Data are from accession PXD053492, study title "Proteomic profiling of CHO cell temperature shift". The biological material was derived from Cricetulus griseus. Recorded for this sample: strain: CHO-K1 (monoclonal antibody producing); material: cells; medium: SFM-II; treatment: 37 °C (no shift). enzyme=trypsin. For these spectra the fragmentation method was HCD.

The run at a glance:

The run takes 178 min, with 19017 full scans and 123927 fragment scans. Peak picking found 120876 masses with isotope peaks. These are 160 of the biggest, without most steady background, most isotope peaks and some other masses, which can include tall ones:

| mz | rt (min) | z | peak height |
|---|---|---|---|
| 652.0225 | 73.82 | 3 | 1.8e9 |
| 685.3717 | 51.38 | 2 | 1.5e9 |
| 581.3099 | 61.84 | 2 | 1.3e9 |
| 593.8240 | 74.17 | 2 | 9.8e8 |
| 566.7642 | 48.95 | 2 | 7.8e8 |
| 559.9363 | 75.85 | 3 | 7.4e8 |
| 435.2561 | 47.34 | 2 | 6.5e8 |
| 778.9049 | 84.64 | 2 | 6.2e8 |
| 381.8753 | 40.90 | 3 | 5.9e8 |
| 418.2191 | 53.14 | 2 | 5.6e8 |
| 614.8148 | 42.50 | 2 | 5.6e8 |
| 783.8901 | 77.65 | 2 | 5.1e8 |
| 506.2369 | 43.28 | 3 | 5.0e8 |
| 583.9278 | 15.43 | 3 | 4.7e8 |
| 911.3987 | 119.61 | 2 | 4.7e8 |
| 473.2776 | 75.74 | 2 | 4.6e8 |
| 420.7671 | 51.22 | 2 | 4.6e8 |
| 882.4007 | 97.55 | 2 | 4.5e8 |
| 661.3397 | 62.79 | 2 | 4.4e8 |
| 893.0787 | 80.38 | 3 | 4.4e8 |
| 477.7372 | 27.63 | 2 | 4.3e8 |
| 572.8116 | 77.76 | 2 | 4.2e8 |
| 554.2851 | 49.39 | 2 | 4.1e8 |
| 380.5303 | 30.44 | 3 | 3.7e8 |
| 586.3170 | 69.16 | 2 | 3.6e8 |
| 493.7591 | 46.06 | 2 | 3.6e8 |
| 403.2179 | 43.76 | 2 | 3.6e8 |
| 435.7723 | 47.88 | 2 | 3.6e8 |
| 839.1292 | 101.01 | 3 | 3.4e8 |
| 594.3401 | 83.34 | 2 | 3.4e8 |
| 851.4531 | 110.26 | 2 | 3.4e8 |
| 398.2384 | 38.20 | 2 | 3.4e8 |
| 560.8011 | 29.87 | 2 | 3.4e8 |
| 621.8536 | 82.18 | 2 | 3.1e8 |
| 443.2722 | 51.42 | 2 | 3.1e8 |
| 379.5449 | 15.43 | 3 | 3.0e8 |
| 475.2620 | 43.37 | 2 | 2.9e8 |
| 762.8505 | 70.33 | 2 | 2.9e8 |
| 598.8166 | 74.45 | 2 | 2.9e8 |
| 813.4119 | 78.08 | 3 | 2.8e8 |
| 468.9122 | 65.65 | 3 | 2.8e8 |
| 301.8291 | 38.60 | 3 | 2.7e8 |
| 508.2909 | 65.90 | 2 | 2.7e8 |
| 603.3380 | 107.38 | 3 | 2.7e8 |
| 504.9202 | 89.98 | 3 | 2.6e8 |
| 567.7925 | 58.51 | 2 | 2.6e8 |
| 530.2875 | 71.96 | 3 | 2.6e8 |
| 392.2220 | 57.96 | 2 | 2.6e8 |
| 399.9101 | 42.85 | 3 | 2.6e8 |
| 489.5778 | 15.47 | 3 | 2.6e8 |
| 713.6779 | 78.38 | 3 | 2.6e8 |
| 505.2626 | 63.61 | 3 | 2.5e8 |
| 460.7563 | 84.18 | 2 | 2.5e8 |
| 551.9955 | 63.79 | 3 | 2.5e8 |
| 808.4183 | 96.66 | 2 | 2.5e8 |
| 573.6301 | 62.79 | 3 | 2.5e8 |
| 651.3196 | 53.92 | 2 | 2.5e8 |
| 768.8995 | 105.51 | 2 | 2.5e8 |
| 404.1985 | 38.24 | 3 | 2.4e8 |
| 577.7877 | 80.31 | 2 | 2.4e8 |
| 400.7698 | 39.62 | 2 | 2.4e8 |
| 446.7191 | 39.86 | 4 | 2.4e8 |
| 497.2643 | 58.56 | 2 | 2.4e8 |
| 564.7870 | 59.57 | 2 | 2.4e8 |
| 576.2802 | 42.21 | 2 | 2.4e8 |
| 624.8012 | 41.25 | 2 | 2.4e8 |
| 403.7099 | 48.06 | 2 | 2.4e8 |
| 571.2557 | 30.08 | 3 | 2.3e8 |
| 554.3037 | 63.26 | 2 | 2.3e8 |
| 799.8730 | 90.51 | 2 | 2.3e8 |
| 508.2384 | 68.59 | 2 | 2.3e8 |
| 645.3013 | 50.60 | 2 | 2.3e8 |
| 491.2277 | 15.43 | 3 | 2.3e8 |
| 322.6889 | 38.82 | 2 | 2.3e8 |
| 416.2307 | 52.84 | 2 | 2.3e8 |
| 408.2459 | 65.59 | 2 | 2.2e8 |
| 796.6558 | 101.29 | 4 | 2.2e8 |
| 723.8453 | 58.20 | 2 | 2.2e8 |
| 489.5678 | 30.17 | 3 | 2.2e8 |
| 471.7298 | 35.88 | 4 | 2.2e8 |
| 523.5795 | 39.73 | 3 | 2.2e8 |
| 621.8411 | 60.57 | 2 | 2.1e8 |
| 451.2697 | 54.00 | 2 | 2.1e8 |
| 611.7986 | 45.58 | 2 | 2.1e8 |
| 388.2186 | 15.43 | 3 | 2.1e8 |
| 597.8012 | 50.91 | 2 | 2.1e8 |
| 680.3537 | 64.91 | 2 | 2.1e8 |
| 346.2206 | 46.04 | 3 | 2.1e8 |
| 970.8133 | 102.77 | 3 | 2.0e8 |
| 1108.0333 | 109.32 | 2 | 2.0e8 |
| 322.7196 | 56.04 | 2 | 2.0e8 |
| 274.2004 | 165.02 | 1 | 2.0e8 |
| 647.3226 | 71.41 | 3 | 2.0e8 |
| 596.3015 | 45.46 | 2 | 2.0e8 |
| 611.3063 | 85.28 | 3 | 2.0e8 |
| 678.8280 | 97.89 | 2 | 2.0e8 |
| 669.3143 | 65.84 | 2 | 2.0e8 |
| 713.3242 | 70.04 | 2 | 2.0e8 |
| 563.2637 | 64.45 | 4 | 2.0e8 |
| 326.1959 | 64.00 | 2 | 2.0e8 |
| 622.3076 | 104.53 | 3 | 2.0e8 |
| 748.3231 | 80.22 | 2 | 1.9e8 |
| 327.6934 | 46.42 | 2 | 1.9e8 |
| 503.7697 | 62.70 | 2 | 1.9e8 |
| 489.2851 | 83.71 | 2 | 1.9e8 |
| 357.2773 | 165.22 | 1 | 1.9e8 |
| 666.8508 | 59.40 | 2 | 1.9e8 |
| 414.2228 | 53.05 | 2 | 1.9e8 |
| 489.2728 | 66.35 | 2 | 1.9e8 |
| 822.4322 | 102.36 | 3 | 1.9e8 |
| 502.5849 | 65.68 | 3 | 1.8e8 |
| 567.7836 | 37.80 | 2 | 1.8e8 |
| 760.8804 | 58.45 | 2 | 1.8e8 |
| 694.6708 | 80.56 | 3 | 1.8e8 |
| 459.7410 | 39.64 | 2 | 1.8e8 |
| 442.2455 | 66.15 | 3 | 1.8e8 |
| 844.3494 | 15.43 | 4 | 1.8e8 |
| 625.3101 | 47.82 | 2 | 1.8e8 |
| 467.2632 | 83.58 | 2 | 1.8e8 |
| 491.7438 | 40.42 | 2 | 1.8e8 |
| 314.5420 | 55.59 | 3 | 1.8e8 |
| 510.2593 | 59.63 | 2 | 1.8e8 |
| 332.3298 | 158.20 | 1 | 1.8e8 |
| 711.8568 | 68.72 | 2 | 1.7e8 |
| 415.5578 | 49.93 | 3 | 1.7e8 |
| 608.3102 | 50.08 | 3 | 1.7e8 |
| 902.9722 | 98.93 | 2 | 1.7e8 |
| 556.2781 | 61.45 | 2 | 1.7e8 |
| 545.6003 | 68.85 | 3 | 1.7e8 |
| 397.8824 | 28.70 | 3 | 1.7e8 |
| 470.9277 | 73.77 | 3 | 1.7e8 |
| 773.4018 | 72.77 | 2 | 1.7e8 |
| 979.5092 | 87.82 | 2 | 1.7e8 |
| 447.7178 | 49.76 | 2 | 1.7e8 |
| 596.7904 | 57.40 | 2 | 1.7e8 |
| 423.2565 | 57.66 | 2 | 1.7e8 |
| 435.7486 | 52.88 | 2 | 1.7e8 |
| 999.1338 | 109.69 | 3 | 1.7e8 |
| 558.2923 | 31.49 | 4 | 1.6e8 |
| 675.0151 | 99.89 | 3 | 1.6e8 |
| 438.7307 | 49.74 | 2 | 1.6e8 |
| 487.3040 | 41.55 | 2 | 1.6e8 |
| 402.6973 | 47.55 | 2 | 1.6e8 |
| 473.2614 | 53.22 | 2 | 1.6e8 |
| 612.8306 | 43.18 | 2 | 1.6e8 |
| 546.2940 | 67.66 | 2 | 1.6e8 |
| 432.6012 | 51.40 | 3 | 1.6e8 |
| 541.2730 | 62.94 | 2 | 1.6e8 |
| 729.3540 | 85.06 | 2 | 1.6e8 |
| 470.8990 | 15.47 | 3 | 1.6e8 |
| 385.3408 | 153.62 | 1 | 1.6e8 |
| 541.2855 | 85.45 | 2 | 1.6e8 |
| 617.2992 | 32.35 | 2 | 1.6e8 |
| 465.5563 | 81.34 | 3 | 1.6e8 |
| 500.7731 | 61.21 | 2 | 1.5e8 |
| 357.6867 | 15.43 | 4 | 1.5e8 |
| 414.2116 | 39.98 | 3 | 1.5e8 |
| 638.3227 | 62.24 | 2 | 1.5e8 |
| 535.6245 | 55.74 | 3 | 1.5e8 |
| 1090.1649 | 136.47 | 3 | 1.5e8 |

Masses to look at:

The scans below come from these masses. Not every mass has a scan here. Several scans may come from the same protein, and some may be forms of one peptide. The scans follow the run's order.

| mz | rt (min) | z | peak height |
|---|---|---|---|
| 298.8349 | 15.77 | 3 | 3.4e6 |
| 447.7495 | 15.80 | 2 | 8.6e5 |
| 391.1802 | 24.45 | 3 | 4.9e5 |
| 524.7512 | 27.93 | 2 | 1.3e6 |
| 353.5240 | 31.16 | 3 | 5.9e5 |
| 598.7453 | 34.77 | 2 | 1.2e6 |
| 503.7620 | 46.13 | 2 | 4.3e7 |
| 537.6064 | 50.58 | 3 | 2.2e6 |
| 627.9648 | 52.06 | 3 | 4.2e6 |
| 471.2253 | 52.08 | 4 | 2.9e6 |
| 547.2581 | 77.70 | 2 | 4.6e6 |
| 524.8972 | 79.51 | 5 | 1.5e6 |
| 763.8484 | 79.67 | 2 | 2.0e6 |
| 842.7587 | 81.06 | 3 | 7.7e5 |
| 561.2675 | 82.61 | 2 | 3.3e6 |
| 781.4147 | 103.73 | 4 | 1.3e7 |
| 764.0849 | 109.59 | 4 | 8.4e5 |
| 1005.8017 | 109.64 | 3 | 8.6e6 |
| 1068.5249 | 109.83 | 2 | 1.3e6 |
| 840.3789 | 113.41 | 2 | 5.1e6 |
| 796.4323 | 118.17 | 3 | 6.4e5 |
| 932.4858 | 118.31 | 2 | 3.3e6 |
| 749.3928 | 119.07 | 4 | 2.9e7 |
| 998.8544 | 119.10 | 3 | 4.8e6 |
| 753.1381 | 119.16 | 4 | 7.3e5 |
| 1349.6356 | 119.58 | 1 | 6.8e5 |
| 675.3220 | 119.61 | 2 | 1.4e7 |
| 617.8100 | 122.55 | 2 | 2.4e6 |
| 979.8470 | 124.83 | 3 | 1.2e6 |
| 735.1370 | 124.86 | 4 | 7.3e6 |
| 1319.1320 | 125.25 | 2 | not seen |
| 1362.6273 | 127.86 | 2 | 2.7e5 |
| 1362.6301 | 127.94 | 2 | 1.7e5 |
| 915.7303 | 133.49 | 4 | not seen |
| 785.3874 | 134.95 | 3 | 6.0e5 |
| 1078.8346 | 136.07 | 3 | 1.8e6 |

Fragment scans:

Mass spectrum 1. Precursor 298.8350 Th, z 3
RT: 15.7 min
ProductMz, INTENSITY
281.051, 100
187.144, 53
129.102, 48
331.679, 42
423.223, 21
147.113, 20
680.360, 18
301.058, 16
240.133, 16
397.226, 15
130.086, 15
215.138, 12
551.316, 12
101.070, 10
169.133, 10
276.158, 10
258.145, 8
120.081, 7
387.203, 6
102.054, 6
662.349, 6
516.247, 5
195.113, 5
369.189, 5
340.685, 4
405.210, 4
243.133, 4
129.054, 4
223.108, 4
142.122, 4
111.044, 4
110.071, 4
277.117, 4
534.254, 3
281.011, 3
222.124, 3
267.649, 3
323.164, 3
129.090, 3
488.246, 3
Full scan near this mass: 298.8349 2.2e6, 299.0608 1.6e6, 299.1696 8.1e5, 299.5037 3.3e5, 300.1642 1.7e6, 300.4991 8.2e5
ID: TIEKFEK, 0.99
Peak labels:
ion	m/z
y1	147.113
y2	276.158
y3	423.223
y4	551.316
y5	680.360
y5(2+)	340.685
y6(2+)	397.226
b2	215.138
y1-18	129.102
y1-17	130.086
y2-18	258.145
y3-18	405.210
y4-17(2+)	267.649
y5-18	662.349
y5-18(2+)	331.679
a2	187.144
internal IE	243.133
internal FE	277.117
internal EKFE	534.254
imm. E	102.054
imm. F	120.081

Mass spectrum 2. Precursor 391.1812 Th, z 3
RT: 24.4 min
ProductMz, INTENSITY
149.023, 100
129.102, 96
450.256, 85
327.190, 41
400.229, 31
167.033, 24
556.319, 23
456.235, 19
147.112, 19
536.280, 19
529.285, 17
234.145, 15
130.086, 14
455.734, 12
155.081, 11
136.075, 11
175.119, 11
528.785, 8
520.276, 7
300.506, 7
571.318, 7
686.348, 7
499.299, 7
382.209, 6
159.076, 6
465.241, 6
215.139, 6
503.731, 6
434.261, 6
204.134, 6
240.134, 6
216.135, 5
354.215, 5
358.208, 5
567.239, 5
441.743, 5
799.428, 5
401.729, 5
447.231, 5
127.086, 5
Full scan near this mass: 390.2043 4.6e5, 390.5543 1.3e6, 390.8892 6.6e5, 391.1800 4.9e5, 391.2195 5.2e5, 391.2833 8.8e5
ID: FEKEAAEM[Dioxidation]GK, 0.35
Peak labels:
ion	m/z
y1	147.112
y2	204.134
y5	567.239
y1-18	129.102
y1-17	130.086
y9-18(2+)	503.731

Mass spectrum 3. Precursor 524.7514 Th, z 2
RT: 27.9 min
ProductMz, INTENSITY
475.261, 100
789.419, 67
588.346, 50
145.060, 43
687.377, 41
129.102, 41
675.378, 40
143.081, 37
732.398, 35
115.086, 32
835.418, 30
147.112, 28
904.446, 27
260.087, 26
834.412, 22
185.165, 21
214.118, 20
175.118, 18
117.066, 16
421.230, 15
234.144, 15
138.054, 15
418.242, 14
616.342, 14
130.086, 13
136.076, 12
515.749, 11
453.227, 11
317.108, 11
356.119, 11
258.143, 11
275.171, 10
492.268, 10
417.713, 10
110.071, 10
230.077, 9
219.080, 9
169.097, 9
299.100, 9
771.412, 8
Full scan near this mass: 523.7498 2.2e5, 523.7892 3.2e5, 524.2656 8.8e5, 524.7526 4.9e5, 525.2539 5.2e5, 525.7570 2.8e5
ID: SGDGGSLGSGVR, 0.99
Peak labels:
ion	m/z
y1	175.118
y4	418.242
y5	475.261
y6	588.346
y7	675.378
y8	732.398
y9	789.419
y10	904.446
b2	145.060
b3	260.087
b4	317.108
y9-18	771.412
b4-18	299.100
b5-18	356.119
a2	117.066
precursor-18(2+)	515.749
internal GDG	230.077
internal GSL	258.143
Probably mixed in: AAAM[Oxidation]ANNLQK (2+, m/z 524.26): b2 143.081, y1 147.112, b3 214.118, y2 275.171, y5 616.342, y6 687.377, y7 834.412

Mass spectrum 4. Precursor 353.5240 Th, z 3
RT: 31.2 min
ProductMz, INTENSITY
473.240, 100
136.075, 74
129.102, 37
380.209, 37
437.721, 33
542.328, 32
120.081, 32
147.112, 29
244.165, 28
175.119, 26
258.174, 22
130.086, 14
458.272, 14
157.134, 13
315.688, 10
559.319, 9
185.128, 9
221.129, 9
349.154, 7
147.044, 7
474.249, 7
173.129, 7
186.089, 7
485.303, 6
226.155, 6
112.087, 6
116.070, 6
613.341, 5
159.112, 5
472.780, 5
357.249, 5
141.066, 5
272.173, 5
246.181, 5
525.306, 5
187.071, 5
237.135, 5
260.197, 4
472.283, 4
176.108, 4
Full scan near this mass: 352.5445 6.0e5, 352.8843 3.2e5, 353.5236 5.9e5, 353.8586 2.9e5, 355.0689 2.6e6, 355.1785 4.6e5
ID: IADEDALRR, 0.99
Peak labels:
ion	m/z
y1	175.119
y4(2+)	258.174
y5(2+)	315.688
y6(2+)	380.209
y7(2+)	437.721
y8(2+)	473.240
b2	185.128
y5-17	613.341
a2	157.134
imm. R-17	112.087

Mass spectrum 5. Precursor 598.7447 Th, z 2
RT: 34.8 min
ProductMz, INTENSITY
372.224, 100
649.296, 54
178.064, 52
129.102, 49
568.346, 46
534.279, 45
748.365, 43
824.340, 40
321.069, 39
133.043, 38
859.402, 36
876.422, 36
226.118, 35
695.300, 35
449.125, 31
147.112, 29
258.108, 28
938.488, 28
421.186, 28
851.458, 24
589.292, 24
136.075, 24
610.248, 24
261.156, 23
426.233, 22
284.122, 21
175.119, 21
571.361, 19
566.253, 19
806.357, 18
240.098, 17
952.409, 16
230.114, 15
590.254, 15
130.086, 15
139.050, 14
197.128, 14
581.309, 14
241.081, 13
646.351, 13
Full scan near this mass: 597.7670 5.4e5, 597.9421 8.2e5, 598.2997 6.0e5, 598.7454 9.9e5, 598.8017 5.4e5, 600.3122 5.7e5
ID: C[Carbamidomethyl]C[Carbamidomethyl]QVDLC[Carbamidomethyl]NK, 0.99
Peak labels:
ion	m/z
y1	147.112
y2	261.156
y3	421.186
y5	649.296
y6	748.365
y7	876.422
b2	321.069
b3	449.125
y1-18	129.102
y1-17	130.086
y7-17	859.402
a1	133.043
Probably mixed in: QESPADPVPQK (2+, m/z 598.30): b2 258.108, y3 372.224, y5 568.346, y8 851.458, y9 938.488

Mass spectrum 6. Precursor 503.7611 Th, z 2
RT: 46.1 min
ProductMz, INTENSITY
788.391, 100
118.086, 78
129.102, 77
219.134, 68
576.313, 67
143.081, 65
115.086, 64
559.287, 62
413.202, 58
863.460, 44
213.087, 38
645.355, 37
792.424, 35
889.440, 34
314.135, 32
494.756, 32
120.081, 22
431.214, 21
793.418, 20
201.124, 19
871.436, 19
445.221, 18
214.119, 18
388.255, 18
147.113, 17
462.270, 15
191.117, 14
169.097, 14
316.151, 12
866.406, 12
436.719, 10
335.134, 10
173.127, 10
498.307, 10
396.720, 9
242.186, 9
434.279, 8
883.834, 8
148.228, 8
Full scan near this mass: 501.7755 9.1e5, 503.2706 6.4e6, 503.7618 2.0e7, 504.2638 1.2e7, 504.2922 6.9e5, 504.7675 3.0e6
ID: KIGYNPDTV, 0.99
Peak labels:
ion	m/z
y1	118.086
y2	219.134
y4	431.214
b2	242.186
b4	462.270
b5	576.313
b7	788.391
b8	889.440
b8(2+)	445.221
y2-18	201.124
y3-18	316.151
y4-18	413.202
b5-17	559.287
b8-18	871.436
a4	434.279
precursor-18(2+)	494.756
internal PD	213.087
internal PDT	314.135
internal GYN	335.134

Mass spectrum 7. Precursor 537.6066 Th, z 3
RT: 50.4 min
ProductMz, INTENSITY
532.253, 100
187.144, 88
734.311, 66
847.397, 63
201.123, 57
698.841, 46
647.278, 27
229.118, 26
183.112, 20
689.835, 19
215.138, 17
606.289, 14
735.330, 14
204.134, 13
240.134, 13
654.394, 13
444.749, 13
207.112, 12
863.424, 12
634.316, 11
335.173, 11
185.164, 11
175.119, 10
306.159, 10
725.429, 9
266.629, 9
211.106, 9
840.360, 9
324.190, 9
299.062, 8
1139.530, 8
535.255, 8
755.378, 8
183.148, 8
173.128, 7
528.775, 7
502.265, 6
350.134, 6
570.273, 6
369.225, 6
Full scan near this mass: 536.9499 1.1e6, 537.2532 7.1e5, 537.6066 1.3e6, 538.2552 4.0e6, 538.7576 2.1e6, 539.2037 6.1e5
Compared with scan 1, this peptide measures about 716.31 Da heavier. The peaks in common include scan 1's b2. Shifted by that mass, divided by the ion's charge: that scan's y1 to 863.424 (y8 here), y3 to 1139.530 (y10 here), y5(2+) to 698.841 (y12(2+) here), y6(2+) to 755.378 (y13(2+) here).
ID: TIEKFEKEAAEMGK, 0.99
Peak labels:
ion	m/z
y2	204.134
y3	335.173
y5	535.255
y6	606.289
y7	735.330
y8	863.424
y10	1139.530
y10(2+)	570.273
y11(2+)	634.316
y12(2+)	698.841
y13(2+)	755.378
b2	215.138
y12-18(2+)	689.835
a2	187.144
Probably mixed in: EVLSDPEMR (2+, m/z 538.26): y1 175.119, b2 229.118, y2 306.159, y4 532.253, y5 647.278, y6 734.311, y7 847.397

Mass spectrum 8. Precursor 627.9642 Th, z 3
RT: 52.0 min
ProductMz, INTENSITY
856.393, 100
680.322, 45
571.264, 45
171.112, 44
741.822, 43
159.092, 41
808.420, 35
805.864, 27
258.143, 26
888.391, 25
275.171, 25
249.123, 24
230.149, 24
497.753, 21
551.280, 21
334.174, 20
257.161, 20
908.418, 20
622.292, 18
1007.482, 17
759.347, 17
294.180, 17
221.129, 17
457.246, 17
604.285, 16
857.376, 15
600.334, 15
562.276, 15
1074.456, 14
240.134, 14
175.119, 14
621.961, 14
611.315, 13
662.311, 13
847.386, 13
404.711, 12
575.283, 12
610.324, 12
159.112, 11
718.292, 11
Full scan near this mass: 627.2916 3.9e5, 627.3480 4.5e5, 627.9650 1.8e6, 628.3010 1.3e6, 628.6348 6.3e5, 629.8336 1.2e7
ID: AVTKDEDEWKEFEQK, 0.99
Peak labels:
ion	m/z
y2	275.171
y4	551.280
y5	680.322
y6	808.420
y6(2+)	404.711
y7(2+)	497.753
y8(2+)	562.276
y11(2+)	741.822
y12(2+)	805.864
y13(2+)	856.393
y13(3+)	571.264
y14(3+)	604.285
b2	171.112
b5(2+)	258.143
b7	759.347
b8	888.391
b9	1074.456
y2-18	257.161
y5-18	662.311
y13-18(2+)	847.386
precursor-18(3+)	621.961
precursor-17(3+)	622.292
internal TK	230.149
imm. W	159.092

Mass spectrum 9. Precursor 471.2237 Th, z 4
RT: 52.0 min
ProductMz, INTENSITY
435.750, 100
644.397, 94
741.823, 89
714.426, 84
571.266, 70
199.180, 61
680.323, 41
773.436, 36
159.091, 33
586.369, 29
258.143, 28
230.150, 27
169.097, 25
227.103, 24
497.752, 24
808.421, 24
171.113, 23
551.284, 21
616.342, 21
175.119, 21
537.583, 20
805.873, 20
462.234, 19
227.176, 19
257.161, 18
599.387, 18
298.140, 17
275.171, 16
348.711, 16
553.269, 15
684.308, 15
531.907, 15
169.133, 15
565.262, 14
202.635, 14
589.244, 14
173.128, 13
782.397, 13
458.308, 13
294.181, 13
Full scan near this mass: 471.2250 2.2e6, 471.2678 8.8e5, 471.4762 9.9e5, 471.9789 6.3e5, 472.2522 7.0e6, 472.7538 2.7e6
Same neutral mass as scan 8, in a different charge state and at about the same time. The peaks in common include scan 8's y2, y4, y5, y6, y7(2+), y11(2+), y12(2+) and y13(3+).
ID: AVTKDEDEWKEFEQK, 0.99
Peak labels:
ion	m/z
y2	275.171
y4	551.284
y5	680.323
y6	808.421
y7(2+)	497.752
y10(2+)	684.308
y11(2+)	741.823
y12(2+)	805.873
y12(3+)	537.583
y13(3+)	571.266
b2	171.113
b5(2+)	258.143
y2-18	257.161
y8-18(2+)	553.269
imm. W	159.091

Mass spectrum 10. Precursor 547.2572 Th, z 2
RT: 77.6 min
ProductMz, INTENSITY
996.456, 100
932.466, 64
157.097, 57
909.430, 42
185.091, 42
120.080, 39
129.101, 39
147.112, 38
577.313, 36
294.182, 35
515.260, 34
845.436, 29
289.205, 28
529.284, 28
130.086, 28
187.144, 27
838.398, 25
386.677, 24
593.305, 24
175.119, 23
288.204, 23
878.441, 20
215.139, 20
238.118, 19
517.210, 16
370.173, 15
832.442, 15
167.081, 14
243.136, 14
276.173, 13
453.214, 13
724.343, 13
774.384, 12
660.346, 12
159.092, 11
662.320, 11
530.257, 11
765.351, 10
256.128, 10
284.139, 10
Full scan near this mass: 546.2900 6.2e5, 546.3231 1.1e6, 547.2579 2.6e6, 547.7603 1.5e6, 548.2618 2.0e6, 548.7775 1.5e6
ID: PSANM[Oxidation]PWFK, 0.98
Peak labels:
ion	m/z
y1	147.112
y2	294.182
y4	577.313
y5	724.343
y6	838.398
y7	909.430
y8	996.456
b2	185.091
b3	256.128
b4	370.173
b5	517.210
y1-18	129.101
y1-17	130.086
y2-18	276.173
y5-64	660.346
y8-64	932.466
b2-18	167.081
b3-18	238.118
a2	157.097
precursor-64(2+)	515.260
internal PW	284.139
imm. F	120.080
imm. W	159.092

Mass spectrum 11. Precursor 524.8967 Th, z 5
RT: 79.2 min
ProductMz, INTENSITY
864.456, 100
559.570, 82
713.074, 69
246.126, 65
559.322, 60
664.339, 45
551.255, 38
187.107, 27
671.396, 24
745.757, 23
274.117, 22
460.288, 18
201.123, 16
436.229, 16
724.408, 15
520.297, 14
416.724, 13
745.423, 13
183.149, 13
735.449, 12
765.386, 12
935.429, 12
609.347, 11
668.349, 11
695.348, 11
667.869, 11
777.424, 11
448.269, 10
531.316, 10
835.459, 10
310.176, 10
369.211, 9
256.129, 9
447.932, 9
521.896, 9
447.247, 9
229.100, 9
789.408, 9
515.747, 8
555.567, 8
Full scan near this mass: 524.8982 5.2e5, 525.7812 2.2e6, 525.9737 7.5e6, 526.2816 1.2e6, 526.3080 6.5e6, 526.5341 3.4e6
ID: C[Carbamidomethyl]ILPPTRPTDKPLRLPLQDVYK, 0.60
Peak labels:
ion	m/z
y2	310.176
y11(2+)	671.396
y11(3+)	447.932
y12(2+)	735.449
y18(3+)	713.074
b2	274.117
b13(2+)	745.423
b6-18	664.339
a2	246.126
y11(3+) 13C	448.269

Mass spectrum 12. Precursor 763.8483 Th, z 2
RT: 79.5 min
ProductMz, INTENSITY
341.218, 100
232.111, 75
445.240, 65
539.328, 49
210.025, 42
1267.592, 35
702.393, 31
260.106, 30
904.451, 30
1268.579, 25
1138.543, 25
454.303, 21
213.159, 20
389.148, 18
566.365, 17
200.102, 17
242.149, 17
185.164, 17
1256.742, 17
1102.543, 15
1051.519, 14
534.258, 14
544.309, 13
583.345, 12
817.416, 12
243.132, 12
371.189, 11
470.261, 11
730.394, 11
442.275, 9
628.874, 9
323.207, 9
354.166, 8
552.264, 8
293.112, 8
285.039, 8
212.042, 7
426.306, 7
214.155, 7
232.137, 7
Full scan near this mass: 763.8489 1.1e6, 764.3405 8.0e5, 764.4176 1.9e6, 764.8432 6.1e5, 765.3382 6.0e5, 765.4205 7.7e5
ID: C[Carbamidomethyl]VESFSDYPPLGR, 0.99
Peak labels:
ion	m/z
y2	232.137
y4	442.275
y5	539.328
y6	702.393
y7	817.416
y8	904.451
y9	1051.519
y10	1138.543
y11	1267.592
b2	260.106
b3	389.148
a2	232.111

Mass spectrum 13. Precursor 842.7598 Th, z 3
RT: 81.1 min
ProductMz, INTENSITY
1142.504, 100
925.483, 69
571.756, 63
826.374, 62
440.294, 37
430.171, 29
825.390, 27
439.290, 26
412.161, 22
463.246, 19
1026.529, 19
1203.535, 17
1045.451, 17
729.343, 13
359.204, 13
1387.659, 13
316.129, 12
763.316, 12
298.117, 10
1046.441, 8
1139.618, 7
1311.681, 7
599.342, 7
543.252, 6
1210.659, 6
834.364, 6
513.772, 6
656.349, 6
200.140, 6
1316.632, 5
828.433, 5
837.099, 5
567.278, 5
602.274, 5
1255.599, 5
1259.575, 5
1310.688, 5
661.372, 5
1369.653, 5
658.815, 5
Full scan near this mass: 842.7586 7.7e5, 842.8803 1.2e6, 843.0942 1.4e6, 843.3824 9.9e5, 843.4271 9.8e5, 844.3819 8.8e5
ID: KEELVSSEDDALALTPGNQGLPSR, 0.90
Peak labels:
ion	m/z
y3	359.204
y8	828.433
y9	925.483
y9(2+)	463.246
y10	1026.529
y10(2+)	513.772
y11	1139.618
y12	1210.659
b5	599.342
b11	1203.535
b11(2+)	602.274
b12	1316.632
b12(2+)	658.815
b13	1387.659
b13-18	1369.653
Probably mixed in: EWNLPPNAPAC[Carbamidomethyl]MER (2+, m/z 842.88): b2 316.129, b3 430.171, y7 834.364, y9 1045.451, y10 1142.504, y11 1255.599

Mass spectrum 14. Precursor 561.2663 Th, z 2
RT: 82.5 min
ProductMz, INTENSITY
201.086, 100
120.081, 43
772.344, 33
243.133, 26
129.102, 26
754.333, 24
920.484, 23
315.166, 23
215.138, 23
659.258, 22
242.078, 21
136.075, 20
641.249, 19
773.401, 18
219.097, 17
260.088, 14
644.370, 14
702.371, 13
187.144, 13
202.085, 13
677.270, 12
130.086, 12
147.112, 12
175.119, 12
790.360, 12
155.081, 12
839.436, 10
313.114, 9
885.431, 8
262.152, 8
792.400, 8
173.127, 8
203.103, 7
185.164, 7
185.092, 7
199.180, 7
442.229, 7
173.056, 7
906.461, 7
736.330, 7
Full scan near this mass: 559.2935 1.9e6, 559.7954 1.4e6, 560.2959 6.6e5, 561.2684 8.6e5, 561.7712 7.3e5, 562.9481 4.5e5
ID: DGSASGTTLLEA, 0.90
Peak labels:
ion	m/z
y2	219.097
b2	173.056
b3	260.088
b8	677.270
b9	790.360
y2-18	201.086
y8-18	773.401
b3-18	242.078
b4-18	313.114
b8-18	659.258
b9-18	772.344
b10-18	885.431

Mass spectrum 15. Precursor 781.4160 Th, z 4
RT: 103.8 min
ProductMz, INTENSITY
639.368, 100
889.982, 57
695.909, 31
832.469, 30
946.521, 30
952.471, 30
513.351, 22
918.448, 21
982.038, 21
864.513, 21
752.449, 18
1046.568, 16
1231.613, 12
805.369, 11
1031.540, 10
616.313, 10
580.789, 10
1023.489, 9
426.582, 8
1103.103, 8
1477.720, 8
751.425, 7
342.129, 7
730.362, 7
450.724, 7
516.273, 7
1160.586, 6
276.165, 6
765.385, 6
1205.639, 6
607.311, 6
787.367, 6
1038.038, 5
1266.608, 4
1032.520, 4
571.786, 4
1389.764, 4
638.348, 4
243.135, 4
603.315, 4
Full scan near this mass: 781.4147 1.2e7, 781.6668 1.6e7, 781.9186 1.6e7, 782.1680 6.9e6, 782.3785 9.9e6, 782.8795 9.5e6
ID: KDGSASGTTLLEALDC[Carbamidomethyl]ILPPTRPTDKPLR, 0.90
Peak labels:
ion	m/z
y4	513.351
y7(3+)	276.165
y11(2+)	639.368
y11(3+)	426.582
y12(2+)	695.909
y13(2+)	752.449
y14(2+)	832.469
y15(2+)	889.982
y16(2+)	946.521
y17(2+)	982.038
y18(2+)	1046.568
y19(2+)	1103.103
b9	805.369
b10	918.448
b11	1031.540
b11(2+)	516.273
b12	1160.586
b12(2+)	580.789
b13	1231.613
b13(2+)	616.313
b15(2+)	730.362
y18-17(2+)	1038.038
b9-18	787.367
b10-18(2+)	450.724
b12-18(2+)	571.786
b13-18(2+)	607.311
internal LE	243.135
Probably mixed in: GRPVPMLIPDELAPTYSLDTR (3+, m/z 781.08): b6 638.348, b7 751.425, b8 864.513, y8 952.471, b11 1205.639, b13 1389.764, y13 1477.720

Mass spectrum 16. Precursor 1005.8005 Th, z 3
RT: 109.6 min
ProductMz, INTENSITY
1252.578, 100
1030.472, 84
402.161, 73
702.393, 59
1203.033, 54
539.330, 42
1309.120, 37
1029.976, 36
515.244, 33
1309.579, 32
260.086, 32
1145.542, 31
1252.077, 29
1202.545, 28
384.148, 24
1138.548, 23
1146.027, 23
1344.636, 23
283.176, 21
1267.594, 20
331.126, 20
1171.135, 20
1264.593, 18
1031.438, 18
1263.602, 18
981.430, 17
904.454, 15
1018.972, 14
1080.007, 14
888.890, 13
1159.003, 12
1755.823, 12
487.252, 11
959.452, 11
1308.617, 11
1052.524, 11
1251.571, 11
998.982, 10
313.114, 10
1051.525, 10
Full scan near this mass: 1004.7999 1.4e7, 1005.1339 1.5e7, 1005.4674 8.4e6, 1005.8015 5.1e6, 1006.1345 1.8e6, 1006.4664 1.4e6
Compared with scan 12, the neutral mass is about 1488.70 Da heavier. The peaks in common include that scan's y5, y6, y8, y9, y10 and y11.
ID: SGDAAIVDM[Oxidation]LSGKPMC[Carbamidomethyl]VESFSDYPPLGR, 0.50; SGDAAIVDMLSGKPM[Oxidation]C[Carbamidomethyl]VESFSDYPPLGR, 0.40
These differ only in where the modification sits.
Peak labels, taking the likeliest candidate:
ion	m/z
y5	539.330
y6	702.393
y8	904.454
y9	1051.525
y10	1138.548
y11	1267.594
b3	260.086
b4	331.126
b5	402.161
b6	515.244
b4-18	313.114
b5-18	384.148
a6	487.252
internal GKP	283.176
y9 13C	1052.524

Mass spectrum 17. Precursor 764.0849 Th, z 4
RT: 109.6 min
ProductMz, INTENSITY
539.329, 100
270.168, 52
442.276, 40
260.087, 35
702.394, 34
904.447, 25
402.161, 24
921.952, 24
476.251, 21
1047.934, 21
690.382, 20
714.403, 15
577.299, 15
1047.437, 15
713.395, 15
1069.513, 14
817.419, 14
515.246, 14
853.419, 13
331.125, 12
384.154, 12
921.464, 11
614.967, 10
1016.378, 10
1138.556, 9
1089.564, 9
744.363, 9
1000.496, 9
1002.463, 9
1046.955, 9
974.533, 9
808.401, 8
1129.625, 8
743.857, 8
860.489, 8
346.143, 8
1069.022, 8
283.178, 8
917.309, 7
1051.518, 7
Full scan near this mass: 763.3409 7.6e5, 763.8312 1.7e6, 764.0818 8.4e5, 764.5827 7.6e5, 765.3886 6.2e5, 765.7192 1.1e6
ID: SGDAAIVDM[Oxidation]LSGKPMC[Carbamidomethyl]VESFSDYPPLGR + a calcium ion in place of two protons (+37.947 Da) (site open), 0.20; SGDAAIVDMLSGKPM[Oxidation]C[Carbamidomethyl]VESFSDYPPLGR + a calcium ion in place of two protons (+37.947 Da) (site open), 0.20
These differ only in where the modification sits.
Peak labels, taking the likeliest candidate:
ion	m/z
y4	442.276
y5	539.329
y5(2+)	270.168
y6	702.394
y7	817.419
y8	904.447
y9	1051.518
y10	1138.556
b3	260.087
b4	331.125
b5	402.161
b6	515.246
b5-18	384.154
internal GKP	283.178

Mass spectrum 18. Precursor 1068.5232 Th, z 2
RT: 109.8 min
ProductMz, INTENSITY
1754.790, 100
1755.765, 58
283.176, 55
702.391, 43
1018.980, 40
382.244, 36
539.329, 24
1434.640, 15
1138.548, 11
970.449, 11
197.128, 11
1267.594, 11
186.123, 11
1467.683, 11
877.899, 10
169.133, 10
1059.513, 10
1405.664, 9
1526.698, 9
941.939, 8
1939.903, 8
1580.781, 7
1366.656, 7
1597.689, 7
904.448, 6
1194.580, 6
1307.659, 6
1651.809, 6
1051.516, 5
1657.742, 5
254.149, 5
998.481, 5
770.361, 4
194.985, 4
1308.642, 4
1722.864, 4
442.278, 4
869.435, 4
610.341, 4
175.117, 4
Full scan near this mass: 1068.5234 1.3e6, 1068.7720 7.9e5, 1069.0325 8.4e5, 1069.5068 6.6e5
Against scan 12, the neutral mass is about 609.35 Da heavier. Recurring here: scan 12's y4, y5, y6, y8, y9, y10 and y11. Shifted by that mass: scan 12's b3 to 998.481 (b9 here).
ID: VPGKPMC[Carbamidomethyl]VESFSDYPPLGR, 0.90
Peak labels:
ion	m/z
y1	175.117
y4	442.278
y5	539.329
y6	702.391
y8	904.448
y9	1051.516
y10	1138.548
y11	1267.594
y12	1366.656
y13	1526.698
y14	1657.742
y15	1754.790
y15(2+)	877.899
y16(2+)	941.939
y17	1939.903
y17(2+)	970.449
y18(2+)	1018.980
b2	197.128
b3	254.149
b4	382.244
b6	610.341
b7	770.361
b8	869.435
b9	998.481
b13	1434.640
b14	1597.689
a2	169.133
precursor-18(2+)	1059.513
internal GK	186.123
internal PGK	283.176

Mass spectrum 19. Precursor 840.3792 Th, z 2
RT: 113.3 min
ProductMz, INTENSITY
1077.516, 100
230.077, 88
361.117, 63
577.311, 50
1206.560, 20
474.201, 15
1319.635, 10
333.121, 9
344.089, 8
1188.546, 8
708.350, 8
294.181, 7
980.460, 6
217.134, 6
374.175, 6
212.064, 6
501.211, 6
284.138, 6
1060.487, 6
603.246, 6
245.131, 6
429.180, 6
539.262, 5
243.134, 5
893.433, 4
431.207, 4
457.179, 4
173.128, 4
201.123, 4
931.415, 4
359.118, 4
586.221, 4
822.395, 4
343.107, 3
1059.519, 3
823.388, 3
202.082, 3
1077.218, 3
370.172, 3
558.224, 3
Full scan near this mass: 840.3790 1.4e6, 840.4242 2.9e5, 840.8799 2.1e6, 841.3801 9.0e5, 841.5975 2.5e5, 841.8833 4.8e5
ID: DNMLEPSANMPWFK, 0.99
Peak labels:
ion	m/z
y2	294.181
y4	577.311
y5	708.350
y6	822.395
y7	893.433
y8	980.460
y9	1077.516
y9(2+)	539.262
y10	1206.560
y11	1319.635
b2	230.077
b3	361.117
b4	474.201
b5	603.246
y9-17	1060.487
y10-18	1188.546
b2-18	212.064
b3-18	343.107
b3-17	344.089
b5-17	586.221
a2	202.082
a3	333.121
internal ML-28	217.134
internal LE	243.134
internal ML	245.131
internal PW	284.138
internal PSAN	370.172
internal MLE	374.175
internal PWF	431.207
internal PSANM	501.211

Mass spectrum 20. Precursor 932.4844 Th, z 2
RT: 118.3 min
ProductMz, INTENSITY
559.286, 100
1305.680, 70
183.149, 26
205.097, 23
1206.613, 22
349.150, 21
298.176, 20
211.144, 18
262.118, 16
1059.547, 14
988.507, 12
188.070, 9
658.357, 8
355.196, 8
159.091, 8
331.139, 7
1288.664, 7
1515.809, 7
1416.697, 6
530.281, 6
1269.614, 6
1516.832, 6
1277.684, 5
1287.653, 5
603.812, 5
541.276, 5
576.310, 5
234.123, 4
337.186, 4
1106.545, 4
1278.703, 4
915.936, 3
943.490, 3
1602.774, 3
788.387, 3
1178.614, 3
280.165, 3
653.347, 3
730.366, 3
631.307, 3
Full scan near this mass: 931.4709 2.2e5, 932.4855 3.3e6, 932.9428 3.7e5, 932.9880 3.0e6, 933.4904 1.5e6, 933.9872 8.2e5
Compared with scan 6, this peptide measures about 857.45 Da heavier. Shared peaks include scan 6's b5 and b7. Shifted by that mass: that scan's y4 to 1288.664 (y12 here).
ID: KIGYNPDTVAFVPISGW, 0.99
Peak labels:
ion	m/z
y1	205.097
y2	262.118
y3	349.150
y5	559.286
y6	658.357
y12	1288.664
b5	576.310
b7	788.387
b9	988.507
b10	1059.547
b10(2+)	530.281
b11	1206.613
b11(2+)	603.812
b12	1305.680
b12(2+)	653.347
b14	1515.809
y3-18	331.139
y5-18	541.276
b12-18	1287.653
a11	1178.614
a12	1277.684
internal PI-28	183.149
internal PI	211.144
internal PIS-18	280.165
internal PIS	298.176
internal PISG	355.196
internal PDTVAF	631.307
imm. W	159.091

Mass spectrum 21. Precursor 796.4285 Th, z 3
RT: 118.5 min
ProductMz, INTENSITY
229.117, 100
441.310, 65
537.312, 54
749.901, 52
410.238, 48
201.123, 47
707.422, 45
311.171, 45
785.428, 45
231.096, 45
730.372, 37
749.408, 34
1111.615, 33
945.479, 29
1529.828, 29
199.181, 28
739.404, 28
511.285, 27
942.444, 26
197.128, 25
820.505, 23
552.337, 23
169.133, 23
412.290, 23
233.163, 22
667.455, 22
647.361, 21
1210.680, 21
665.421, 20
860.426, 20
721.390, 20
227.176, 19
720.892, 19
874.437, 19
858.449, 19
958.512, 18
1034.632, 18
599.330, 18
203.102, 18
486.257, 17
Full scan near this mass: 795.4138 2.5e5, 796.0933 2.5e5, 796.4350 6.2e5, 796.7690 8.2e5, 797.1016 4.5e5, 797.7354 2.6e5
ID: VETGVLKPGMVVTFAPVNVTTEV, 0.90
Peak labels:
ion	m/z
y8	858.449
b2	229.117
b5	486.257
b6	599.330
b11	1111.615
b12	1210.680
b15	1529.828
b13-18(2+)	647.361
b14-18(2+)	720.892
b14-17(2+)	721.390
a2	201.123
internal PVN	311.171
internal PVNV	410.238
internal PVNVT	511.285

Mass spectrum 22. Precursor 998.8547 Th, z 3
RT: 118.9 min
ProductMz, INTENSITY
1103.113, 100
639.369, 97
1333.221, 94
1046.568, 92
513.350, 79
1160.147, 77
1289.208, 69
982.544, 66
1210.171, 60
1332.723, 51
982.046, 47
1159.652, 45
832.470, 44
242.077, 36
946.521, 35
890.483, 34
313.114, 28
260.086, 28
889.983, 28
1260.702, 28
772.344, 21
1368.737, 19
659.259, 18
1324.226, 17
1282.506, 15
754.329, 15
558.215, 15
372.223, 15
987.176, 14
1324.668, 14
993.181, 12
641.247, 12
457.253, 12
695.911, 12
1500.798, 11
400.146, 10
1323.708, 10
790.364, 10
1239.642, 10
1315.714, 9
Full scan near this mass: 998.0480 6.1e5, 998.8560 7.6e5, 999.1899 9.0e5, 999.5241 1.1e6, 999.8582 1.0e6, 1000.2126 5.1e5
Relative to scan 15, the neutral mass is about 128.09 Da lighter. Recurring here: scan 15's y11(2+), y12(2+), y14(2+), y15(2+), y16(2+), y17(2+), y18(2+) and y19(2+). Moved by the same mass: scan 15's b10 to 790.364 (b9 here).
ID: DGSASGTTLLEALDC[Carbamidomethyl]ILPPTRPTDKPLR, 0.99
Peak labels:
ion	m/z
y4	513.350
y11(2+)	639.369
y12(2+)	695.911
y14(2+)	832.470
y15(2+)	889.983
y16(2+)	946.521
y17(2+)	982.046
y18(2+)	1046.568
y19(2+)	1103.113
y20(2+)	1159.652
y21(2+)	1210.171
y22(2+)	1260.702
y23(2+)	1289.208
y24(2+)	1332.723
b3	260.086
b9	790.364
y24-18(2+)	1323.708
y24-17(2+)	1324.226
b3-18	242.077
b4-18	313.114
b5-18	400.146
b7-18	558.215
b8-18	659.259
b9-18	772.344
precursor-17(3+)	993.181
y15(2+) 13C	890.483
y17(2+) 13C	982.544
y20(2+) 13C	1160.147
y24(2+) 13C	1333.221

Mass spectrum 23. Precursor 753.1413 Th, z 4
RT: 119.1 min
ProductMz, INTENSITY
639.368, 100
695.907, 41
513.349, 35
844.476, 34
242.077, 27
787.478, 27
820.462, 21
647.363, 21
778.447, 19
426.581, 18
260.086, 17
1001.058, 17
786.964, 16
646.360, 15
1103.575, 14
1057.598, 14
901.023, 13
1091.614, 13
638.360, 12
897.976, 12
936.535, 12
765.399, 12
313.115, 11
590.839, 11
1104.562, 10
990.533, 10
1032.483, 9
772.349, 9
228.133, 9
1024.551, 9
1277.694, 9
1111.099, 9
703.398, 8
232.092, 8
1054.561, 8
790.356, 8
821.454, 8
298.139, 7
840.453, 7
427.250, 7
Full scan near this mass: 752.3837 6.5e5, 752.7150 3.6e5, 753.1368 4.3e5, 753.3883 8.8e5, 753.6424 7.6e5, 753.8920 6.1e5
ID: DGSASGNTLLEALDC[Carbamidomethyl]ILPPTRPTDKPLR selected as M+2, 0.50; DGSASGN[Deamidated]TLLEALDC[Carbamidomethyl]ILPPTRPTDKPLR selected as M+1, 0.05
A deamidated peptide is hard to tell from a heavier isotope of the unmodified one.
Peak labels, taking the likeliest candidate:
ion	m/z
y4	513.349
y10(2+)	590.839
y11(2+)	639.368
y11(3+)	426.581
y12(2+)	695.907
b3	260.086
b3-18	242.077
b4-18	313.115
a3	232.092
internal LLEA	427.250

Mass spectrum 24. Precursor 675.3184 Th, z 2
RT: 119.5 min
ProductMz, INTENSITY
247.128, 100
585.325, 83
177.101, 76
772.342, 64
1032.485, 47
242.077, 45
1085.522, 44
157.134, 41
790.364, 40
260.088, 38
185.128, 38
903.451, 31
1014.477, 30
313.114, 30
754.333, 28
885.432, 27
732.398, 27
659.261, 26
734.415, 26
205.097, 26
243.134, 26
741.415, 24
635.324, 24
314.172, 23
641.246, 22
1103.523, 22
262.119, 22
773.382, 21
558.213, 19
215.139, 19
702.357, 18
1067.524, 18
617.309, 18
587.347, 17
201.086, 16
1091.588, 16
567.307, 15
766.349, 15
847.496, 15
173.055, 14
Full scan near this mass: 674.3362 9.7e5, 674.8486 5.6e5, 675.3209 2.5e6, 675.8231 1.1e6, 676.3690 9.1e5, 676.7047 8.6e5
Against scan 14, this peptide measures about 228.10 Da heavier. Recurring here: that scan's b2, b3 and b9.
ID: DGSASGTTLLEALD, 0.90
Peak labels:
ion	m/z
y2	247.128
b2	173.055
b3	260.088
b9	790.364
b10	903.451
b11	1032.485
b12	1103.523
b3-18	242.077
b4-18	313.114
b7-18	558.213
b8-18	659.261
b9-18	772.342
b10-18	885.432
b11-18	1014.477
b12-18	1085.522
internal AL-28	157.134
internal AL	185.128
internal EA	201.086
internal TL	215.139
internal LE	243.134
internal LEA	314.172

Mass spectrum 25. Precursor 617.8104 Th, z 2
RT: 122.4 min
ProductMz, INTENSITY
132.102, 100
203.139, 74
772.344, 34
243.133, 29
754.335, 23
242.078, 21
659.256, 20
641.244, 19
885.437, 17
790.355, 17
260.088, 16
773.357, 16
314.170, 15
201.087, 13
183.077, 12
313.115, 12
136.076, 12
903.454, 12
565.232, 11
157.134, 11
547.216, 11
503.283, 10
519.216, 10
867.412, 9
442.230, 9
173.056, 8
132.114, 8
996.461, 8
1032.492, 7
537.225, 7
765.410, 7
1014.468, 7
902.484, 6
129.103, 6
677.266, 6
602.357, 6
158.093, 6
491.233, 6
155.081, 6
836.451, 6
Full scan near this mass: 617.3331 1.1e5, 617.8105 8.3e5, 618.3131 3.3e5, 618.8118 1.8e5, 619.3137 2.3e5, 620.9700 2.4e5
Compared with scan 14, this peptide measures about 113.09 Da heavier. Shared peaks include scan 14's b2, b3, b8 and b9.
ID: DGSASGTTLLEAL, 0.99
Peak labels:
ion	m/z
y1	132.102
y2	203.139
b2	173.056
b3	260.088
b8	677.266
b9	790.355
b10	903.454
b11	1032.492
y3-18	314.170
b3-18	242.078
b4-18	313.115
b8-18	659.256
b9-18	772.344
b10-18	885.437
b11-18	1014.468
internal EA-18	183.077
internal EA	201.087
internal LE	243.133

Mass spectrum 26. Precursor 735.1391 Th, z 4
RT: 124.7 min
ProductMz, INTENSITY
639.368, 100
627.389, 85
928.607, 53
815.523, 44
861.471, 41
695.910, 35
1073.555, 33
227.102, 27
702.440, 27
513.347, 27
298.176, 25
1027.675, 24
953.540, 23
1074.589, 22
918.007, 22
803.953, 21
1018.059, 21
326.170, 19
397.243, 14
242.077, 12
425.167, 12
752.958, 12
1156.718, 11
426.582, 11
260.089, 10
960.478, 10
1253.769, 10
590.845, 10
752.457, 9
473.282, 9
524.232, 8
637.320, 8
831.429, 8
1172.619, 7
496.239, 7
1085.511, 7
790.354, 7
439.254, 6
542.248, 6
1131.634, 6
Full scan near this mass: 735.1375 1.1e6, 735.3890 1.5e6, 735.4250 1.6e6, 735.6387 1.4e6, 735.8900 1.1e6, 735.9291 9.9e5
Relative to scan 22, the neutral mass is about 57.01 Da lighter. Shared peaks include that scan's b3, b9, y4, y11(2+) and y12(2+). Moved by the same mass, divided by the ion's charge: that scan's y14(2+) to 803.953, y15(2+) to 861.471, y16(2+) to 918.007, y17(2+) to 953.540, y18(2+) to 1018.059.
ID: DGSASGTTLLEALDCILPPTRPTDKPLR, 0.90
Peak labels:
ion	m/z
y4	513.347
y10(2+)	590.845
y11(2+)	639.368
y11(3+)	426.582
y12(2+)	695.910
y13(2+)	752.457
y14(2+)	803.953
y15(2+)	861.471
y16(2+)	918.007
y17(2+)	953.540
y18(2+)	1018.059
y19(2+)	1074.589
b3	260.089
b9	790.354
b3-18	242.077
b12-18	1085.511
y13(2+) 13C	752.958

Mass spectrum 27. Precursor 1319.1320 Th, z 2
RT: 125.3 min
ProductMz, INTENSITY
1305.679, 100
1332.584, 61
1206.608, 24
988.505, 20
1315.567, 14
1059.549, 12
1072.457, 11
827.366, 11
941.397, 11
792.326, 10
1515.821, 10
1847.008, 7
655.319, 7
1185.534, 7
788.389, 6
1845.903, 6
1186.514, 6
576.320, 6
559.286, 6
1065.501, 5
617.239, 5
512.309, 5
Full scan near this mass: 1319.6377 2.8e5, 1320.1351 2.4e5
Compared with scan 20, this peptide measures about 773.30 Da heavier. Shared peaks include scan 20's b5, b7, b9, b10, b11, b12 and b14. Shifted by that mass: scan 20's y5 to 1332.584 (y12 here).
ID: KIGYNPDTVAFVPISGWNGDNMLE, 0.90
Peak labels:
ion	m/z
y7	792.326
y12	1332.584
b5	576.320
b7	788.389
b9	988.505
b10	1059.549
b11	1206.608
b12	1305.679
b14	1515.821
y12-17	1315.567
b5-17	559.286
internal PISGWN	655.319

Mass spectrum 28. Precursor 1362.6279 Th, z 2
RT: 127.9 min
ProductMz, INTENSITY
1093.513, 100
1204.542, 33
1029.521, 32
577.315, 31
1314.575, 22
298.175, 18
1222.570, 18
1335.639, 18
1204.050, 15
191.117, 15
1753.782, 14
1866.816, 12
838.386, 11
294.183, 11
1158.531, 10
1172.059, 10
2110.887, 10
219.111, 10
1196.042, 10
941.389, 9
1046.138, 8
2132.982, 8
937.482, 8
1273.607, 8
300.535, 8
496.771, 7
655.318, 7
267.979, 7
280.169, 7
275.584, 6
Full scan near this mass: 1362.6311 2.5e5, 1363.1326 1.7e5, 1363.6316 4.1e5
Against scan 10, the neutral mass is about 1630.74 Da heavier. Recurring here: that scan's y2, y4 and y6.
ID: AFVPISGWNGDNMLEPSANM[Oxidation]PWFK, 0.90
Peak labels:
ion	m/z
y2	294.183
y4	577.315
y6	838.386
y9	1093.513
y10	1222.570
y11	1335.639
y16	1866.816
y21(2+)	1204.050
b2	219.111
b10	1029.521
y10-18	1204.542
a2	191.117
internal PIS	298.175
internal PISGWN	655.318

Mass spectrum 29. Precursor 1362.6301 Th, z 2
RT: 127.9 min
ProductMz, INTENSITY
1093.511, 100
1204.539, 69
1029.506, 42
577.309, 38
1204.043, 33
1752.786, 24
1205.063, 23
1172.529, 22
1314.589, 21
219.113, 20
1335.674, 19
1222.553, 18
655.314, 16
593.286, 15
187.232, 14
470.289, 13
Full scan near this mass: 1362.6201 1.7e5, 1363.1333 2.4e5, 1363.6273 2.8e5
Same precursor as scan 28 and at about the same time. Recurring here: that scan's b2, b10, y4, y9, y10 and y21(2+).
ID: AFVPISGWNGDNMLEPSANM[Oxidation]PWFK, 0.85
Peak labels:
ion	m/z
y4	577.309
y9	1093.511
y10	1222.553
y21(2+)	1204.043
b2	219.113
b10	1029.506
y10-18	1204.539
internal PISGWN	655.314

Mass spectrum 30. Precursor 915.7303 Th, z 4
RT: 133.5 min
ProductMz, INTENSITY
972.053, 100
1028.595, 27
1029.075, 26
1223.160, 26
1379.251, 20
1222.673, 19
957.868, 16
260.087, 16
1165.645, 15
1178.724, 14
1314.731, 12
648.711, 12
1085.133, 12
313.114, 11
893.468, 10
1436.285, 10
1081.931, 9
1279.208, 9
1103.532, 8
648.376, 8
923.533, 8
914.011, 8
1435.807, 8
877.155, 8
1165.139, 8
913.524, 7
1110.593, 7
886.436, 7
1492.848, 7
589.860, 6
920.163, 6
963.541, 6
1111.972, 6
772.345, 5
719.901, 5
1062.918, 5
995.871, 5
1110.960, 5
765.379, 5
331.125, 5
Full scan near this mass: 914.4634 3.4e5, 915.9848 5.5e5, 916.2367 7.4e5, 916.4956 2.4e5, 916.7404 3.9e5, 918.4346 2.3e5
Against scan 22, the neutral mass is about 665.35 Da heavier. Recurring here: scan 22's b3. Moved by the same mass, divided by the ion's charge: scan 22's y4 to 1178.724 (y10 here), y11(2+) to 972.053 (y17(2+) here), y12(2+) to 1028.595 (y18(2+) here), y14(2+) to 1165.139 (y20(2+) here), y15(2+) to 1222.673 (y21(2+) here).
ID: DGSASGTTLLEALDC[Carbamidomethyl]ILPPTRPTDKPLRLPLQDV, 0.90
Peak labels:
ion	m/z
y10	1178.724
y10(2+)	589.860
y16(2+)	923.533
y17(2+)	972.053
y17(3+)	648.376
y18(2+)	1028.595
y19(2+)	1085.133
y20(2+)	1165.139
y21(2+)	1222.673
y22(2+)	1279.208
y23(2+)	1314.731
y24(2+)	1379.251
y25(2+)	1435.807
y30(3+)	1110.593
b3	260.087
b4	331.125
b12	1103.532
b30(3+)	1062.918
y17-17(2+)	963.541
b4-18	313.114
b9-18	772.345
y17(3+) 13C	648.711
y20(2+) 13C	1165.645

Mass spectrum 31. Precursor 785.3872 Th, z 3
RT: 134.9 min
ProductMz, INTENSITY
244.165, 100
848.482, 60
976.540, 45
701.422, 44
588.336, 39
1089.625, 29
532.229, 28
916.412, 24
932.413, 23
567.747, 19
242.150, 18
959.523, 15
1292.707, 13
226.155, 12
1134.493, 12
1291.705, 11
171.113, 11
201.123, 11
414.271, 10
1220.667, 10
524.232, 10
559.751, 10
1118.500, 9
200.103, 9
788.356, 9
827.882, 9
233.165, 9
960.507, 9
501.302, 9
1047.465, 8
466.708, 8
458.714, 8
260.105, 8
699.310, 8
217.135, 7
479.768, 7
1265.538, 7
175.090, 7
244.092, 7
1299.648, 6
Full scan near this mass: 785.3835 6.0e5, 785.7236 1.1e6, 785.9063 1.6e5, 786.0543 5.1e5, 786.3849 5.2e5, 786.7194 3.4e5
ID: VAMQDATAQM[Oxidation]AMLQFISSGLPK, 0.90; VAM[Oxidation]QDATAQMAMLQFISSGLPK, 0.05
These differ only in where the modification sits.
Peak labels, taking the likeliest candidate:
ion	m/z
y2	244.165
y4	414.271
y5	501.302
y6	588.336
y7	701.422
y8	848.482
y9	976.540
y10	1089.625
y11	1220.667
y12	1291.705
b2	171.113
b8	788.356
b9	916.412
b11	1134.493
b12	1265.538
y2-18	226.155
y5-18(2+)	242.150
y9-17	959.523
y9-18(2+)	479.768
b7-18	699.310
internal AQ	200.103
internal IS	201.123
internal QD	244.092
internal MQ	260.105
y12 13C	1292.707

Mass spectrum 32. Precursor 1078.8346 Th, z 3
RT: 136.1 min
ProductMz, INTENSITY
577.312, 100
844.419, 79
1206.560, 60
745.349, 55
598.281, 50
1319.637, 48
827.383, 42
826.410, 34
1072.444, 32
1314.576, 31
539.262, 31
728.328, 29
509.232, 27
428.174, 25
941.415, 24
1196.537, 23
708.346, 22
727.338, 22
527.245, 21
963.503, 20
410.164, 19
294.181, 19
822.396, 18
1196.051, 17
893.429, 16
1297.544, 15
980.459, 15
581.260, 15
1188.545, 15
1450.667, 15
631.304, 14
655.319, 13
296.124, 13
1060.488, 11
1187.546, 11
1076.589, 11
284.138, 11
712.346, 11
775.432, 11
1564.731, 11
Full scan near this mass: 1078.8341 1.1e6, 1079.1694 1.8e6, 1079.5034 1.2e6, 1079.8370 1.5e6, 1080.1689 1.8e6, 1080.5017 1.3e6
Compared with scan 19, this peptide measures about 1554.74 Da heavier. Recurring here: that scan's y4, y5, y6, y7, y8, y9(2+), y10 and y11.
ID: NPDTVAFVPISGWNGDNMLEPSANMPWFK, 0.99
Peak labels:
ion	m/z
y2	294.181
y4	577.312
y5	708.346
y6	822.396
y7	893.429
y8	980.459
y9(2+)	539.262
y10	1206.560
y11	1319.637
y12	1450.667
y13	1564.731
y21(2+)	1196.051
b4	428.174
b5	527.245
b6	598.281
b7	745.349
b8	844.419
y9-17	1060.488
y10-18	1188.545
y21-17(2+)	1187.546
b4-18	410.164
b5-18	509.232
b6-17	581.260
b7-18	727.338
b7-17	728.328
b8-18	826.410
b8-17	827.383
internal PW	284.138
internal PDTVAF	631.304
internal PISGWN	655.319

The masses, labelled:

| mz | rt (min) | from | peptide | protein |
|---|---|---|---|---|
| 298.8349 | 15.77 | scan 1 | TIEKFEK | EEF1A1 |
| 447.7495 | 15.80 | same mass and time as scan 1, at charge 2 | TIEKFEK | EEF1A1 |
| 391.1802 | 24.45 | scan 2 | FEKEAAEM[Dioxidation]GK (only a guess) | EEF1A1, if the peptide is right |
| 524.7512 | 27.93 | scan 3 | SGDGGSLGSGVR | Cdv3 |
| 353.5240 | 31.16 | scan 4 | IADEDALRR | Rnf40 |
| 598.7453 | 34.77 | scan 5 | C[Carbamidomethyl]C[Carbamidomethyl]QVDLC[Carbamidomethyl]NK | Cd59 |
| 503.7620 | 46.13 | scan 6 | KIGYNPDTV | EEF1A1 |
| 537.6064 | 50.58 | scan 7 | TIEKFEKEAAEMGK | EEF1A1 |
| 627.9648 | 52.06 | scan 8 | AVTKDEDEWKEFEQK | Cdv3 |
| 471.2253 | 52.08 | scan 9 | AVTKDEDEWKEFEQK | Cdv3 |
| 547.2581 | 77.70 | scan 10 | PSANM[Oxidation]PWFK | EEF1A1 |
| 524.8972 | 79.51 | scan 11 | C[Carbamidomethyl]ILPPTRPTDKPLRLPLQDVYK (uncertain) | EEF1A1, if the peptide is right |
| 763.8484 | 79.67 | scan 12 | C[Carbamidomethyl]VESFSDYPPLGR | EEF1A1 |
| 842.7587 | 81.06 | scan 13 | KEELVSSEDDALALTPGNQGLPSR | Rnf40 |
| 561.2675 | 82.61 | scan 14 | DGSASGTTLLEA | EEF1A1 |
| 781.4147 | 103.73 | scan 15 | KDGSASGTTLLEALDC[Carbamidomethyl]ILPPTRPTDKPLR | EEF1A1 |
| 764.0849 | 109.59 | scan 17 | SGDAAIVDM[Oxidation]LSGKPMC[Carbamidomethyl]VESFSDYPPLGR plus a calcium ion in place of two protons (+37.947 Da), site not determined (only a guess) | a variant or close relative of EEF1A1, if the peptide is right |
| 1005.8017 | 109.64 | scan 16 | SGDAAIVDM[Oxidation]LSGKPMC[Carbamidomethyl]VESFSDYPPLGR (site uncertain) | a variant or close relative of EEF1A1 |
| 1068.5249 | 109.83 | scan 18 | VPGKPMC[Carbamidomethyl]VESFSDYPPLGR | EEF1A1 |
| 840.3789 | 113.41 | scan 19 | DNMLEPSANMPWFK | EEF1A1 |
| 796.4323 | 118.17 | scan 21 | VETGVLKPGMVVTFAPVNVTTEV | EEF1A1 |
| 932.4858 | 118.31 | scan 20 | KIGYNPDTVAFVPISGW | EEF1A1 |
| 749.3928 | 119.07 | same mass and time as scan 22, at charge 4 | DGSASGTTLLEALDC[Carbamidomethyl]ILPPTRPTDKPLR | EEF1A1 |
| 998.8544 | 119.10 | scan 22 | DGSASGTTLLEALDC[Carbamidomethyl]ILPPTRPTDKPLR | EEF1A1 |
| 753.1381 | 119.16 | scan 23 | DGSASGNTLLEALDC[Carbamidomethyl]ILPPTRPTDKPLR selected as M+2 (uncertain) | a variant or close relative of EEF1A1, if the peptide is right |
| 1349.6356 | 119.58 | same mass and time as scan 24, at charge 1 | DGSASGTTLLEALD | EEF1A1 |
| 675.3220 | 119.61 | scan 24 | DGSASGTTLLEALD | EEF1A1 |
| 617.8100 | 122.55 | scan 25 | DGSASGTTLLEAL | EEF1A1 |
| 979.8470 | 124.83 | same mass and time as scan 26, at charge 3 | DGSASGTTLLEALDCILPPTRPTDKPLR | EEF1A1 |
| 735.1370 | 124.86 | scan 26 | DGSASGTTLLEALDCILPPTRPTDKPLR | EEF1A1 |
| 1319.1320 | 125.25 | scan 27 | KIGYNPDTVAFVPISGWNGDNMLE | EEF1A1 |
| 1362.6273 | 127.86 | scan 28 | AFVPISGWNGDNMLEPSANM[Oxidation]PWFK | EEF1A1 |
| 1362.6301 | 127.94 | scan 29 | AFVPISGWNGDNMLEPSANM[Oxidation]PWFK | EEF1A1 |
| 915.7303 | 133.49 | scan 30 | DGSASGTTLLEALDC[Carbamidomethyl]ILPPTRPTDKPLRLPLQDV | EEF1A1 |
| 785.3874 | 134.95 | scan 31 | VAMQDATAQM[Oxidation]AMLQFISSGLPK (site uncertain) | Aco2 |
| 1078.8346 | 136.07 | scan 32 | NPDTVAFVPISGWNGDNMLEPSANMPWFK | EEF1A1 |

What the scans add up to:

- Scans 1, 6, 7, 10, 12, 14, 15, 16, 18, 19, 20, 21, 22, 24, 25, 26, 27, 28, 29, 30 and 32: 19 peptides of Elongation factor 1-alpha 1 (EEF1A1, P62629) or of its close relatives. Scans 2, 11, 17 and 23 may belong here too.
- Scans 3, 8 and 9: 2 peptides of Protein CDV3 homolog isoform X5 (Cdv3, A0A9J7G167). These scans cover residues 58-69 and 102-116 of its 282 residues.
- Scans 4 and 13: 2 peptides of E3 ubiquitin protein ligase (Rnf40, G3I9T8). These scans cover residues 579-602 and 721-729 of its 1001 residues.